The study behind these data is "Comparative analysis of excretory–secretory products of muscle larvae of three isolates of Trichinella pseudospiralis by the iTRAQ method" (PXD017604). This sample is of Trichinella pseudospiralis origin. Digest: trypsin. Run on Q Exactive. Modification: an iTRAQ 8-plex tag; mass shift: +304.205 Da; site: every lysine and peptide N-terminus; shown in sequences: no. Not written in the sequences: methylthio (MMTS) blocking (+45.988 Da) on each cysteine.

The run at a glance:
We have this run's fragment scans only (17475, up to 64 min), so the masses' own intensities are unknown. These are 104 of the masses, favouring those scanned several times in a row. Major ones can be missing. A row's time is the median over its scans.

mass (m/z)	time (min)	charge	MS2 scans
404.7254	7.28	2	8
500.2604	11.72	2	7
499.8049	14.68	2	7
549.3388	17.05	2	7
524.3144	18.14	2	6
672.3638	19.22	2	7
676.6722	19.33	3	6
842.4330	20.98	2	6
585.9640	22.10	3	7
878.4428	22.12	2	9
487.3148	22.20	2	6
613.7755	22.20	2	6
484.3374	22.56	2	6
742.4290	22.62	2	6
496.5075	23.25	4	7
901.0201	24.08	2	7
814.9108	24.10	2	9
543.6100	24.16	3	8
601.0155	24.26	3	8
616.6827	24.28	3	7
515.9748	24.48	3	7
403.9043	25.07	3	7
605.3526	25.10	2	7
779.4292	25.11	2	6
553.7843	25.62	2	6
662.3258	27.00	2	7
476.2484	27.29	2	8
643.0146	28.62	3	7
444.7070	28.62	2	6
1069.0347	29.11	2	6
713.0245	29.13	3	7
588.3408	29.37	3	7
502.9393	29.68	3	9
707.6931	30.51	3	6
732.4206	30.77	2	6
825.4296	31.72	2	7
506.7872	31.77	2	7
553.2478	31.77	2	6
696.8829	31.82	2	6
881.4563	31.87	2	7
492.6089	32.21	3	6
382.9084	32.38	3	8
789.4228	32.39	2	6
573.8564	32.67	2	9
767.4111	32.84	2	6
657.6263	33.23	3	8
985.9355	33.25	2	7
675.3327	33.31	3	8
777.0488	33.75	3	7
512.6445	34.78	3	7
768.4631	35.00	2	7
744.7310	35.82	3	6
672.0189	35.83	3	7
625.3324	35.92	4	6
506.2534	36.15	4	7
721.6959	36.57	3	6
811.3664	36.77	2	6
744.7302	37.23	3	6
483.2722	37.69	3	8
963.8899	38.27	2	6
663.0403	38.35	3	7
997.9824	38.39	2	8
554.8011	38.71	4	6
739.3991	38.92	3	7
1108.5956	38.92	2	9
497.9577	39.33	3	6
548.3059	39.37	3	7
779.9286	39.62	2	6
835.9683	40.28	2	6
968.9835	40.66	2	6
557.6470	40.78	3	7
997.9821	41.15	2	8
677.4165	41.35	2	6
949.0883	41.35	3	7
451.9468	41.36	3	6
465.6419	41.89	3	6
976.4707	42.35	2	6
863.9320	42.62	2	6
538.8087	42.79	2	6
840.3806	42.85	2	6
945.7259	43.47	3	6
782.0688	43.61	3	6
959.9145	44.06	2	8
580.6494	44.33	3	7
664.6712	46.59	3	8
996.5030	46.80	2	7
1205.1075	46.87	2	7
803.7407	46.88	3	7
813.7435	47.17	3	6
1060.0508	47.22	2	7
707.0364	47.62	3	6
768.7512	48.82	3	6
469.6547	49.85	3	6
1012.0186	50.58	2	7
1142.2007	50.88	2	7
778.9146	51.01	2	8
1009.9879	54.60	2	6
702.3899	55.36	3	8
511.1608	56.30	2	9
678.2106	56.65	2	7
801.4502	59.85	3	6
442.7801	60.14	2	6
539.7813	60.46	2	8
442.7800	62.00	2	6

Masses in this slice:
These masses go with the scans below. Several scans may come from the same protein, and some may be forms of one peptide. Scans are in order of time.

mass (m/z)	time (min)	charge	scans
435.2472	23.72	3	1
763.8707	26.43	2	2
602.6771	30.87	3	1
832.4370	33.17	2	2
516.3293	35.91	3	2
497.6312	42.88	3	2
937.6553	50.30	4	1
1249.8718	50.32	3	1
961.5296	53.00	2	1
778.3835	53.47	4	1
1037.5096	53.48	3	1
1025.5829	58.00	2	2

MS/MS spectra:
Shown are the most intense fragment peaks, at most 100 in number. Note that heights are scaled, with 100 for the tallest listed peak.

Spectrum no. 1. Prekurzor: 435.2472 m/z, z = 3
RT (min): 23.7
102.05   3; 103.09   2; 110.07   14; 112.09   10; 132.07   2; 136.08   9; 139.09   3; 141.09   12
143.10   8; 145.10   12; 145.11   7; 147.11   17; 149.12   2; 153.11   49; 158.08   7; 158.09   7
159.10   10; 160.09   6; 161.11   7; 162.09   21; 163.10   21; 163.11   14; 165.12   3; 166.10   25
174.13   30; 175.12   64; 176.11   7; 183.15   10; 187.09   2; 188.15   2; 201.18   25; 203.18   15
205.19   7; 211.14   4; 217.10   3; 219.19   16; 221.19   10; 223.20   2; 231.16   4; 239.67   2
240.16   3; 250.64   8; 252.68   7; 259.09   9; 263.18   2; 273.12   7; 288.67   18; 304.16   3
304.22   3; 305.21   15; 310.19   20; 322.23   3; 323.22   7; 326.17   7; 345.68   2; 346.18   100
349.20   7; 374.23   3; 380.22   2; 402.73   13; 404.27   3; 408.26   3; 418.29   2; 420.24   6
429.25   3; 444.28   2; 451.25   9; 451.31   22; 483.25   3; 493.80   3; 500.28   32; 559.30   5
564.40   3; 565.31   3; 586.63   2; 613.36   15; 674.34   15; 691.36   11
Peak assignments: 112.09 is immonium R-NH3; 158.09 is y1-NH3+; 175.12 is y1+; 231.16 is b1++; 250.64 is y4++; 273.12 is y2-NH3+; 288.67 is b2++; 305.21 is tag ion; 326.17 is int. DIP; 346.18 is b3++; 402.73 is b4++; 429.25 is precursor-H2O+++; 451.25 is b5++; 483.25 is y4-NH3+; 500.28 is y4+; 565.31 is b7++; 613.36 is y5+; 674.34 is b3-NH3+; 691.36 is b3+
Peptide call: RDDIPLDR, 99%
Protein: Stress-induced-phosphoprotein 1 (STIP1, A0A0V1EE29)

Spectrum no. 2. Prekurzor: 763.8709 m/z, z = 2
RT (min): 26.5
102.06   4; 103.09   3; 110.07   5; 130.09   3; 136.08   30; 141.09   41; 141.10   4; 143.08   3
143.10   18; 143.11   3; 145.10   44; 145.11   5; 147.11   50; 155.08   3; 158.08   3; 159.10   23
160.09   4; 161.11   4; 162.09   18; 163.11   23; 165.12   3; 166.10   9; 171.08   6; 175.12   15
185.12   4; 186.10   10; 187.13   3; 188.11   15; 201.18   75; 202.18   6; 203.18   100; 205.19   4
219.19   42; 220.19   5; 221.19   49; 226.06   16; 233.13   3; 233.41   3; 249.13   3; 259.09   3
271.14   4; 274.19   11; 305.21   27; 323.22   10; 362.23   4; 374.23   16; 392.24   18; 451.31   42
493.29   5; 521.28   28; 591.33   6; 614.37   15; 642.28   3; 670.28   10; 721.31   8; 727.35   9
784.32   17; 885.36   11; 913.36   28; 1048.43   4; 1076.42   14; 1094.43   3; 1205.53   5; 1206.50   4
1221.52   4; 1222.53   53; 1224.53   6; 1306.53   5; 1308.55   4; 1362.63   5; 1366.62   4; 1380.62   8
Peak assignments: 102.06 is immonium E; 136.08 is immonium Y; 392.24 is b1+; 451.31 is y1+; 493.29 is a2+; 521.28 is b2+; 614.37 is y2+; 642.28 is a3+; 670.28 is b3+; 784.32 is b4+; 885.36 is a5+; 913.36 is b5+; 1076.42 is b6+
Peptide call: SECNEYK, 85%
Protein: Uncharacterized protein (T4C_13146, A0A0V1JRA4)

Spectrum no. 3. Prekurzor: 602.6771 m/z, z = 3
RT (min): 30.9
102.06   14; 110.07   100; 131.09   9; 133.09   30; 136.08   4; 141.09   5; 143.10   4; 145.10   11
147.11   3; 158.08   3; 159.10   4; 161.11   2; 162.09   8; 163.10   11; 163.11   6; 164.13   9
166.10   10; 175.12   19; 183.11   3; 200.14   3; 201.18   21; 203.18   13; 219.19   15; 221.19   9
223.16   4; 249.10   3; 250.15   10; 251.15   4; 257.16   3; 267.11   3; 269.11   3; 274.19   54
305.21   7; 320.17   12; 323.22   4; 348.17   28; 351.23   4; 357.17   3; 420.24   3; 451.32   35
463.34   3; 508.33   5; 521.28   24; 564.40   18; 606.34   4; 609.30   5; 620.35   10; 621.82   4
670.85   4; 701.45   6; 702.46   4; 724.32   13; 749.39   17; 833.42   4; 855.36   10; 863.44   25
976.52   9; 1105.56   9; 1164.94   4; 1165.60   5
Peak assignments: 102.06 is immonium E; 110.07 is immonium H; 249.10 is int. EH-H2O; 267.11 is int. EH; 274.19 is y2-NH3++; 305.21 is tag ion; 351.23 is y3++; 357.17 is int. ENI; 451.32 is y1+; 521.28 is b2+; 564.40 is y2+; 620.35 is b3+; 621.82 is b8++; 701.45 is y3+; 749.39 is b4+; 863.44 is b5+; 976.52 is b6+; 1105.56 is b7+
Peptide call: TDVENIEHIK, 99%
Protein: Multiple coagulation factor deficiency protein 2-like protein (Mcfd2, A0A0V1FGW9)

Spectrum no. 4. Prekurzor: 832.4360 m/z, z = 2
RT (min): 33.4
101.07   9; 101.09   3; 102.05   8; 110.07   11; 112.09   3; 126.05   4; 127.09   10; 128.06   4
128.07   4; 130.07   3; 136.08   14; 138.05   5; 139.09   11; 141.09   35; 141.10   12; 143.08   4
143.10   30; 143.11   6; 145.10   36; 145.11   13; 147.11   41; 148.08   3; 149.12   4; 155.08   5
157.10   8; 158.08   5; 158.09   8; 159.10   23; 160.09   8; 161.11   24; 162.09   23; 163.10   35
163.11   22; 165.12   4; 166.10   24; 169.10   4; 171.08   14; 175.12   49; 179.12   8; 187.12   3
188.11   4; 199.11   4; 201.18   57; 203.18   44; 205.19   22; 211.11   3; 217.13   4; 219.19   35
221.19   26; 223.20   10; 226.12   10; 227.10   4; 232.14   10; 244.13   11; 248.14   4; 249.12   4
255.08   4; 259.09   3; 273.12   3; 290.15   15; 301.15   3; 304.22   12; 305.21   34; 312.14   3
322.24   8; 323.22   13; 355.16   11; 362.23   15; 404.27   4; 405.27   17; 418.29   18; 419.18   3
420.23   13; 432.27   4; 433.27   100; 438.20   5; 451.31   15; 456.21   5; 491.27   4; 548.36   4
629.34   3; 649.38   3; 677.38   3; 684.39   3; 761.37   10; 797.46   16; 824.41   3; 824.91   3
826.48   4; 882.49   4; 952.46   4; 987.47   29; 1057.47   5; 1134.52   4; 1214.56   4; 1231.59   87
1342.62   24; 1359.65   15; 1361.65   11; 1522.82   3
Peak assignments: 101.07 is immonium Q; 102.05 is immonium E; 112.09 is immonium R-NH3; 158.09 is y1-NH3+; 175.12 is y1+; 273.12 is y2-NH3+; 290.15 is y2+; 355.16 is int. PEQ; 405.27 is a1+; 419.18 is y3+; 433.27 is b1+; 456.21 is int. PEQT; 677.38 is b3+; 761.37 is y6+; 987.47 is y8+; 1134.52 is y9+; 1214.56 is y10-NH3+; 1231.59 is y10+
Peptide call: QPFPEQTLEDR, 99%
Protein: Neurotransmitter-gated ion-channel ligand-binding domain-containing protein (T4D_5457, A0A0V1FRV9)

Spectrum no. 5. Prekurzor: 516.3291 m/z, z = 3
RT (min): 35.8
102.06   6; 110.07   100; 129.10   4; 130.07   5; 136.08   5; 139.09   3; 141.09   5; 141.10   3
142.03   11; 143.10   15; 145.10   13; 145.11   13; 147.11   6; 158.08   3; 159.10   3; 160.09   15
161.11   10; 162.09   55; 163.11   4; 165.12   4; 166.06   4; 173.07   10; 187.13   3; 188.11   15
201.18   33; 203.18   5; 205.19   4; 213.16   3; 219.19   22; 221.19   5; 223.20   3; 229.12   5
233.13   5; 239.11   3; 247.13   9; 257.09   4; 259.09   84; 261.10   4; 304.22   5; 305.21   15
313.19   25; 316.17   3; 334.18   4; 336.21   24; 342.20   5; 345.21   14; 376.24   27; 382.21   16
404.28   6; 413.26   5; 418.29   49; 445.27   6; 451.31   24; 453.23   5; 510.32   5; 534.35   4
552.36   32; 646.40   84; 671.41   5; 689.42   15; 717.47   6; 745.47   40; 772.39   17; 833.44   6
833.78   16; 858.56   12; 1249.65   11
Peak assignments: 102.06 is immonium E; 110.07 is immonium H; 213.16 is int. VI; 229.12 is int. VE; 239.11 is int. HT; 305.21 is tag ion; 336.21 is y3-H2O++; 345.21 is y3++; 418.29 is b1+; 451.31 is y1+; 510.32 is precursor-H2O+++; 534.35 is y2-H2O+; 552.36 is y2+; 646.40 is b3+; 671.41 is y3-H2O+; 689.42 is y3+; 717.47 is a4+; 745.47 is b4+; 858.56 is b5+
Peptide call: LVEVIHTK, 99%
Protein: 3-hydroxyacyl-CoA dehydrogenase (Hadh, A0A0V1IJ54)

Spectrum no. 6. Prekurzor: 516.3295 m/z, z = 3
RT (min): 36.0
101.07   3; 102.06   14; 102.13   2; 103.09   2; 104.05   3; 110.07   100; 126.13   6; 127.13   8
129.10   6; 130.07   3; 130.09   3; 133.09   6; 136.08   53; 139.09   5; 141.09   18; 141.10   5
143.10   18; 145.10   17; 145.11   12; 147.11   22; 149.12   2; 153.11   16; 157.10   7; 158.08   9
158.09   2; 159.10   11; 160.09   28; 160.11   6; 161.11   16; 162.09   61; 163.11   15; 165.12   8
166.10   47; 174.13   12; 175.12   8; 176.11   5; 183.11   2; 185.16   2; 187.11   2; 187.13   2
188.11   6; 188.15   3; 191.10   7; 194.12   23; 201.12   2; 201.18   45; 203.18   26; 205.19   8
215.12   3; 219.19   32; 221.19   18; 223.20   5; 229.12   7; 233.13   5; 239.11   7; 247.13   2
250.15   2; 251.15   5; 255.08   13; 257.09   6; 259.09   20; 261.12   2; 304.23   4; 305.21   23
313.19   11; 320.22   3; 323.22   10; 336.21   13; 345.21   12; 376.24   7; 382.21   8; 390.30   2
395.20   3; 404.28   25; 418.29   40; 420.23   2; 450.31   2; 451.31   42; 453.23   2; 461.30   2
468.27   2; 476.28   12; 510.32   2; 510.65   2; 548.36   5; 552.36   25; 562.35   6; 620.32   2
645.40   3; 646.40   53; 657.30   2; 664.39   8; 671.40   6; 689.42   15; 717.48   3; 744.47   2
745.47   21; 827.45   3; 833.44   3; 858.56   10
The same precursor as scan 5 and at about the same time. The peaks in common include scan 5's b1+, b3+, b4+, b5+, y1+, y2+, y3+ and y3++.
Peak assignments: 102.06 is immonium E; 110.07 is immonium H; 305.21 is tag ion; 336.21 is y3-H2O++; 345.21 is y3++; 390.30 is a1+; 418.29 is b1+; 451.31 is y1+; 510.32 is precursor-H2O+++; 510.65 is precursor-NH3+++; 552.36 is y2+; 646.40 is b3+; 671.40 is y3-H2O+; 689.42 is y3+; 717.48 is a4+; 745.47 is b4+; 858.56 is b5+
Peptide call: LVEVIHTK, 98%
Protein: 3-hydroxyacyl-CoA dehydrogenase (Hadh, A0A0V1IJ54)

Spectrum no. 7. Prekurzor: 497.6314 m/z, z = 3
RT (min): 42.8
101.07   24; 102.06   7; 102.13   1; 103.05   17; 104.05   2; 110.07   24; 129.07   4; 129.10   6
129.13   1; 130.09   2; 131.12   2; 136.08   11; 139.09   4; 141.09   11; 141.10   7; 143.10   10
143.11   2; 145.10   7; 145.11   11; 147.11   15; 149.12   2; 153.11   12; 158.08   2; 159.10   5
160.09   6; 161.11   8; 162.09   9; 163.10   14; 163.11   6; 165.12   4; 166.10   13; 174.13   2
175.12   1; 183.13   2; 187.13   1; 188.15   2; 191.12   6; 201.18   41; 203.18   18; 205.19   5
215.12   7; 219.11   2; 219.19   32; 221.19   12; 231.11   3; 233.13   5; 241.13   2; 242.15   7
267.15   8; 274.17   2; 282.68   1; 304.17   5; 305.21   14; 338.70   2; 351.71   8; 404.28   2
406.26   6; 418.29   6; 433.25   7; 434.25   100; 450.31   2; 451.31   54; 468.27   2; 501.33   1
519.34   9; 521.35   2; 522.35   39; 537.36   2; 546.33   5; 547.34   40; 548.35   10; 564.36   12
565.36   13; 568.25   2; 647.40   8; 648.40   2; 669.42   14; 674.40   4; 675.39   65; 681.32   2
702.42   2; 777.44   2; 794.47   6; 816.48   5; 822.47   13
Peak assignments: 101.07 is immonium Q; 102.06 is immonium E; 191.12 is int. FA-CO; 219.11 is int. FA; 242.15 is int. LQ; 305.21 is tag ion; 406.26 is a1+; 434.25 is b1+; 451.31 is y1+; 519.34 is a2+; 522.35 is y2+; 547.34 is b2+; 647.40 is a3+; 669.42 is y3+; 675.39 is b3+; 794.47 is a4+; 816.48 is y4+; 822.47 is b4+
Peptide call: ELQFFAK, 90%
Protein: Phosphoglycerate kinase (pgk-1, A0A0V1FS41)

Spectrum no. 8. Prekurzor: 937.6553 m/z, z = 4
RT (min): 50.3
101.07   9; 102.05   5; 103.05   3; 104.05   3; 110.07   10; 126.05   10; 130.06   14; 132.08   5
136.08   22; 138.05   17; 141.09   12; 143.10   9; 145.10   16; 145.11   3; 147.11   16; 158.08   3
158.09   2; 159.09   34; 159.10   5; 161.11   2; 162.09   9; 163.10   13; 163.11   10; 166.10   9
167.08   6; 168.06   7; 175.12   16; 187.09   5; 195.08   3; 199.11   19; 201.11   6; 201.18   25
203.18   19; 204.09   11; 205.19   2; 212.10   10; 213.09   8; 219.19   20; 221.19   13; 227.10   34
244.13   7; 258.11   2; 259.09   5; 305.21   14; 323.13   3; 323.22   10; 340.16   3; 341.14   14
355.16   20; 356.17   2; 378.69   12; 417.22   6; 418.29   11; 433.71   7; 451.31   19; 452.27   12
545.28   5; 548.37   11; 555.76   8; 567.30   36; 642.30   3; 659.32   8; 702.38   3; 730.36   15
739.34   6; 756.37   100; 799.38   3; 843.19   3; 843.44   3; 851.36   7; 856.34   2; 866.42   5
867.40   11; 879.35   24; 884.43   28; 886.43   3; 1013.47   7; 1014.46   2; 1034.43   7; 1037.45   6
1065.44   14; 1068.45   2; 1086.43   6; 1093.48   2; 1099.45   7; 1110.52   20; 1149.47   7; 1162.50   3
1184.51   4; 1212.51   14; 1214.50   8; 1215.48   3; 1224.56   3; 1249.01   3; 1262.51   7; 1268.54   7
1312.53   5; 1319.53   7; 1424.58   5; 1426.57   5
Peak assignments: 101.07 is immonium Q; 102.05 is immonium E; 136.08 is immonium Y; 158.09 is y1-NH3+; 159.09 is immonium W; 175.12 is y1+; 199.11 is int. TP; 212.10 is int. NP; 213.09 is int. PD; 227.10 is int. PE; 258.11 is int. EQ; 323.13 is int. PEN-H2O; 340.16 is int. QPN; 341.14 is int. PEN; 355.16 is int. PEQ; 378.69 is y6++; 417.22 is y3+; 545.28 is y4+; 555.76 is y9++; 567.30 is b2+; 642.30 is y5-NH3+; 659.32 is y5+; 702.38 is a3+; 730.36 is b3+; 739.34 is y6-NH3+; 756.37 is y6+; 851.36 is a4+; 867.40 is y7-NH3+; 879.35 is b4+; 884.43 is y7+; 1013.47 is y8+; 1034.43 is b14++; 1037.45 is a5+; 1065.44 is b5+; 1093.48 is y9-NH3+; 1099.45 is y27+++; 1110.52 is y9+; 1149.47 is b16++; 1162.50 is y20++; 1184.51 is a6+; 1212.51 is b6+; 1224.56 is y10+; 1262.51 is b18++; 1268.54 is y22++; 1319.53 is b19++; 1424.58 is b8+
Peptide call: FDYCWFPDGEGREDETPENPEQPNQNQR, 99%
Protein: Tenascin-X (TNXB, A0A0V1JM48)

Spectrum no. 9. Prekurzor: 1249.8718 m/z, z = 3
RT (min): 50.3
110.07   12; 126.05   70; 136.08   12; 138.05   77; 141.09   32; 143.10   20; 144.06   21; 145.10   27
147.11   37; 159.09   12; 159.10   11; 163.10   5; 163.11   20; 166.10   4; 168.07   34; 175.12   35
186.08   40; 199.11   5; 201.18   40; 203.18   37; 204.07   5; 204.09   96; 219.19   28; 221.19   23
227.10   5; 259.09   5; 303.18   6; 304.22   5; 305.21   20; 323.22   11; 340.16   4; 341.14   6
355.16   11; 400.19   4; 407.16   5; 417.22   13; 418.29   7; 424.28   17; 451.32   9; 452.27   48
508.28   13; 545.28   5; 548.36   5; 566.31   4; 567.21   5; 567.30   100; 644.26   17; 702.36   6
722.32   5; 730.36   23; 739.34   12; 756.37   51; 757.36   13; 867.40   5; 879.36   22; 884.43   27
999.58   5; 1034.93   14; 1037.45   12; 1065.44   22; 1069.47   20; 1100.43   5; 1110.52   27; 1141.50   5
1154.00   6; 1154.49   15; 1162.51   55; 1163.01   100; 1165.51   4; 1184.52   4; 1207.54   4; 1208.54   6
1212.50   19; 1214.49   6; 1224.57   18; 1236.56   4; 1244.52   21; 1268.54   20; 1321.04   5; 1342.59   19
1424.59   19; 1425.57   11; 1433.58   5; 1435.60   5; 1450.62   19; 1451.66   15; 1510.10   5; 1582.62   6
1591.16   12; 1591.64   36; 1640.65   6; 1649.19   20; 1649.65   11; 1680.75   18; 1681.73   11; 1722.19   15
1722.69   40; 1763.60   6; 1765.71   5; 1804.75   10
Same neutral mass as scan 8, at another charge and at about the same time. Recurring here: that scan's y3+, y4+, y6+, y7+, y9+, y10+, y20++ and y22++.
Peak assignments: 136.08 is immonium Y; 159.09 is immonium W; 175.12 is y1+; 303.18 is y2+; 305.21 is tag ion; 340.16 is int. QPN; 341.14 is int. PEN; 355.16 is int. PEQ; 400.19 is y3-NH3+; 417.22 is y3+; 424.28 is a1+; 452.27 is b1+; 545.28 is y4+; 567.30 is b2+; 702.36 is a3+; 730.36 is b3+; 739.34 is y6-NH3+; 756.37 is y6+; 867.40 is y7-NH3+; 879.36 is b4+; 884.43 is y7+; 1037.45 is a5+; 1065.44 is b5+; 1069.47 is y18++; 1110.52 is y9+; 1154.00 is y20-NH3++; 1154.49 is y20-NH3++ 13C; 1162.51 is y20++; 1163.01 is y20++ 13C; 1207.54 is y10-NH3+; 1208.54 is y10-NH3+ 13C; 1212.50 is b6+; 1224.57 is y10+; 1268.54 is y22++; 1424.59 is b8+; 1582.62 is y26-NH3++; 1591.16 is y26++; 1649.65 is b11-H2O+; 1680.75 is y14+
Peptide call: FDYCWFPDGEGREDETPENPEQPNQNQR, 99%
Protein: Tenascin-X (TNXB, A0A0V1JM48)

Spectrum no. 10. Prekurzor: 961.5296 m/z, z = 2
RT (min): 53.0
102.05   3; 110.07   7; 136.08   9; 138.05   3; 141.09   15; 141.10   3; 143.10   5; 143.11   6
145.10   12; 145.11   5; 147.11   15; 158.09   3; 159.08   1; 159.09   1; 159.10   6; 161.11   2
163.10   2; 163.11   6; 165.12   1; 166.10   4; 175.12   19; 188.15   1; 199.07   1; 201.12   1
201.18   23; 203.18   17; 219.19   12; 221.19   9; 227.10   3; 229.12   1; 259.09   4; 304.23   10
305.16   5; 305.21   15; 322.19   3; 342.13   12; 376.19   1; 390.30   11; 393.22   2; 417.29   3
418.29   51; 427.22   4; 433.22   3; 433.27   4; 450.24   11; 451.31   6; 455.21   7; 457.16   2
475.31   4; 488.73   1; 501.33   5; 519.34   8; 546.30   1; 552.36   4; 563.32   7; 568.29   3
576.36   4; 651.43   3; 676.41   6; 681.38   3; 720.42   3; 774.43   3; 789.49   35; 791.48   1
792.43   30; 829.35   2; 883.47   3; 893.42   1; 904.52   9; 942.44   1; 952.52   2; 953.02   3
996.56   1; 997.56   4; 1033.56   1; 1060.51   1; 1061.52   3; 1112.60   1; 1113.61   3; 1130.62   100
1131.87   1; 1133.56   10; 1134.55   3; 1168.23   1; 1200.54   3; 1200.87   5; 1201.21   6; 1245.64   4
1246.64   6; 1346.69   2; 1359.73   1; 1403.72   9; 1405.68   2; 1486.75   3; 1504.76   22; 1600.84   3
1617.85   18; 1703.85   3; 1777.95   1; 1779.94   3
Peak assignments: 102.05 is immonium E; 158.09 is y1-NH3+; 159.08 is int. TG; 175.12 is y1+; 201.12 is int. DI-CO; 227.10 is int. PE; 229.12 is int. DI; 305.16 is y2-NH3+; 322.19 is y2+; 342.13 is int. DPE; 376.19 is y3-NH3+; 390.30 is a1+; 393.22 is y3+; 418.29 is b1+; 433.22 is y4-NH3+; 450.24 is y4+; 455.21 is int. PEDI; 457.16 is int. DPED; 501.33 is b2-H2O+; 519.34 is b2+; 546.30 is y5-NH3+; 563.32 is y5+; 568.29 is int. PEDII; 576.36 is b3+; 676.41 is y6+; 681.38 is int. PEDIII; 774.43 is b5-H2O+; 789.49 is y7+; 792.43 is b5+; 904.52 is y8+; 952.52 is precursor-H2O++; 953.02 is precursor-NH3++; 1033.56 is y9+; 1112.60 is y10-H2O+; 1130.62 is y10+; 1133.56 is b8+; 1245.64 is y11+; 1246.64 is b9+; 1346.69 is y12+; 1359.73 is b10+; 1403.72 is y13+; 1486.75 is y14-H2O+; 1504.76 is y14+
Peptide call: LTGTDPEDIIIGAFR, 99%
Protein: Myosin regulatory light chain 1 (mlc-1, A0A0V1J772)

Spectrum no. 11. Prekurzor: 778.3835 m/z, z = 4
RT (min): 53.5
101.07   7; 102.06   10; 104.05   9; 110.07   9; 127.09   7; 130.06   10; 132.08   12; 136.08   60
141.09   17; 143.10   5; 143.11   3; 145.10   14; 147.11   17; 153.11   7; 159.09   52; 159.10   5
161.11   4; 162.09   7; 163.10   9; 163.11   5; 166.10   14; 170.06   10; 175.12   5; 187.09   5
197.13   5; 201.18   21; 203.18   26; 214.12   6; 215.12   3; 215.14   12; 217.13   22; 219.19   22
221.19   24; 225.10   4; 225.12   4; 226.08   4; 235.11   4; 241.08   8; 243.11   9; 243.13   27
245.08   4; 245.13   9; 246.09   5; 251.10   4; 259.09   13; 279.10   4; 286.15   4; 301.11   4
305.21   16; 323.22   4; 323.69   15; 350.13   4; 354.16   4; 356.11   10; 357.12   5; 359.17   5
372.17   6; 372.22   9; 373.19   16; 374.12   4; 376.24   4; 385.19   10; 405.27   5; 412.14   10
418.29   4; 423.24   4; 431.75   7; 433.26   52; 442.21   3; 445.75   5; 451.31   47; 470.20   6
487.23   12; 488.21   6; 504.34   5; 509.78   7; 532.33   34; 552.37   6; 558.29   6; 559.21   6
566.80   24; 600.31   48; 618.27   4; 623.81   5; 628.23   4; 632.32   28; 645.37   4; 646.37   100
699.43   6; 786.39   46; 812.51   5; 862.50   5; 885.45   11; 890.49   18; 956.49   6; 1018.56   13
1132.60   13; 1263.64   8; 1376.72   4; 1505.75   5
Peak assignments: 101.07 is immonium Q; 102.06 is immonium E; 104.05 is immonium M; 136.08 is immonium Y; 159.09 is immonium W; 214.12 is int. VN; 215.14 is int. LE-CO; 217.13 is int. PF-CO; 225.12 is int. LE-H2O; 235.11 is int. YA; 241.08 is int. EE-H2O; 243.11 is int. QN; 243.13 is int. LE; 245.08 is int. ED; 245.13 is int. PF; 246.09 is int. NM; 251.10 is int. DY-CO; 259.09 is int. EE; 279.10 is int. DY; 286.15 is int. VW; 350.13 is int. DYA; 354.16 is int. ELE-H2O; 356.11 is int. EED-H2O; 359.17 is int. NML; 372.17 is int. ELE; 373.19 is int. PFQ; 374.12 is int. EED; 385.19 is y3-NH3++; 405.27 is a1+; 433.26 is b1+; 451.31 is y1+; 487.23 is int. QNML; 488.21 is int. NMLE; 504.34 is a2+; 532.33 is b2+; 600.31 is y2+; 618.27 is int. PFQNM; 646.37 is b3+; 786.39 is y3+; 862.50 is a5+; 885.45 is y4+; 890.49 is b5+; 956.49 is y5+; 1018.56 is b6+; 1132.60 is b7+; 1263.64 is b8+; 1376.72 is b9+; 1505.75 is b10+
Peptide call: QVNPFQNMLELEEDYAVWCK, 99%
Protein: Uncharacterized protein (T4C_13146, A0A0V1JRA4)

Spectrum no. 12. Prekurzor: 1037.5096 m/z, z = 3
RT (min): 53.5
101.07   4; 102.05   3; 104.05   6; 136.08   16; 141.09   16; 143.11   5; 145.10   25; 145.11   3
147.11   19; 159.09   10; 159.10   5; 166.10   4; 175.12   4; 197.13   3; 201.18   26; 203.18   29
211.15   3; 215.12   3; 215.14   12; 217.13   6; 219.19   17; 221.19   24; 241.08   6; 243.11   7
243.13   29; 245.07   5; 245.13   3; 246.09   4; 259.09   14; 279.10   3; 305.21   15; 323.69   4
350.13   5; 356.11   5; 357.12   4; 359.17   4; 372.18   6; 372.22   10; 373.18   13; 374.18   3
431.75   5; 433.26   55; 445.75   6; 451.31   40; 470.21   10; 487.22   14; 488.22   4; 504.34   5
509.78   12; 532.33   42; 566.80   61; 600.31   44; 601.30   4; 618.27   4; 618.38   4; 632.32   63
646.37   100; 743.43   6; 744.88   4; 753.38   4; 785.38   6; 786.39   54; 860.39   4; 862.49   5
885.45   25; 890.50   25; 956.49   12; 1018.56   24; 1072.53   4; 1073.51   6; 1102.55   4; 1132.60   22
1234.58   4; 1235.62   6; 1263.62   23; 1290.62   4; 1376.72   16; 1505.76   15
Same neutral mass as scan 11, at another charge and at about the same time. Recurring here: that scan's b8+, b9+, b10+, y1+, y2+, y3+, y4+ and y5+.
Peak assignments: 101.07 is immonium Q; 102.05 is immonium E; 104.05 is immonium M; 136.08 is immonium Y; 159.09 is immonium W; 215.14 is int. LE-CO; 217.13 is int. ML-CO; 243.13 is int. LE; 245.07 is int. ED; 245.13 is int. ML; 279.10 is int. DY; 305.21 is tag ion; 350.13 is int. DYA; 359.17 is int. NPF; 373.18 is int. PFQ; 433.26 is b1+; 451.31 is y1+; 487.22 is int. NPFQ; 504.34 is a2+; 532.33 is b2+; 600.31 is y2+; 618.38 is a3+; 646.37 is b3+; 743.43 is b4+; 786.39 is y3+; 860.39 is y18+++; 885.45 is y4+; 890.50 is b5+; 956.49 is y5+; 1018.56 is b6+; 1132.60 is b7+; 1234.58 is y7+; 1263.62 is b8+; 1376.72 is b9+; 1505.76 is b10+
Peptide call: QVNPFQNMLELEEDYAVWCK, 99%
Protein: Uncharacterized protein (T4C_13146, A0A0V1JRA4)

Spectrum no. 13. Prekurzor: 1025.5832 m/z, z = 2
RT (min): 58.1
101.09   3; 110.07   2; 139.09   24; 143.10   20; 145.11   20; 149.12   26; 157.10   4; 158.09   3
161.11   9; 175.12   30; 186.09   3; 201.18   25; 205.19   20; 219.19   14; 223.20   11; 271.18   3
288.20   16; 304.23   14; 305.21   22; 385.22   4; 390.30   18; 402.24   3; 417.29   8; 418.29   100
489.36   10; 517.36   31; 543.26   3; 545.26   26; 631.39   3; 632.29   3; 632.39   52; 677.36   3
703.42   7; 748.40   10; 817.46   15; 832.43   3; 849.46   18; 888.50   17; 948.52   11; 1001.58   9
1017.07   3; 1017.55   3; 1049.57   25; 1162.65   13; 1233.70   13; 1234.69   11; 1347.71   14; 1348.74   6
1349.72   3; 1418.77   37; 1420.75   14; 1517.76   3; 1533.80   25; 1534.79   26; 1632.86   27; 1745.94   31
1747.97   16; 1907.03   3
Peak assignments: nothing assigned
Peptide call: unassigned

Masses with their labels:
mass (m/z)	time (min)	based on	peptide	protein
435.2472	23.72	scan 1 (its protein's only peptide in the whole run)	RDDIPLDR	STIP1 (rests on one peptide)
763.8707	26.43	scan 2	SECNEYK	Uncharacterized protein (A0A0V1JRA4)
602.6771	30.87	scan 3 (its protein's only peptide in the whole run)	TDVENIEHIK	Mcfd2 (rests on one peptide)
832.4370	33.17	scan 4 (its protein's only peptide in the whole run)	QPFPEQTLEDR	Neurotransmitter-gated ion-channel ligand-binding domain-containing protein (A0A0V1FRV9) (rests on one peptide)
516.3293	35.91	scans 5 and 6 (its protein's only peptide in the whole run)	LVEVIHTK	Hadh (rests on one peptide)
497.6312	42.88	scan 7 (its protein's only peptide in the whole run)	ELQFFAK	pgk-1 (rests on one peptide)
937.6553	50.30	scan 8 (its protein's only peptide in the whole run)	FDYCWFPDGEGREDETPENPEQPNQNQR	TNXB (rests on one peptide)
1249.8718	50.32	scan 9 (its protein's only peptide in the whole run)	FDYCWFPDGEGREDETPENPEQPNQNQR	TNXB (rests on one peptide)
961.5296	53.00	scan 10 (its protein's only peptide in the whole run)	LTGTDPEDIIIGAFR	mlc-1 (rests on one peptide)
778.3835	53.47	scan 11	QVNPFQNMLELEEDYAVWCK	Uncharacterized protein (A0A0V1JRA4)
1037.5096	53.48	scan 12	QVNPFQNMLELEEDYAVWCK	Uncharacterized protein (A0A0V1JRA4)
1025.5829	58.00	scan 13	unassigned	-

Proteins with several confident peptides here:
- Scans 2, 11 and 12: 2 peptides of Uncharacterized protein (T4C_13146, A0A0V1JRA4). These scans cover residues 240-259 and 325-331 of its 408 residues.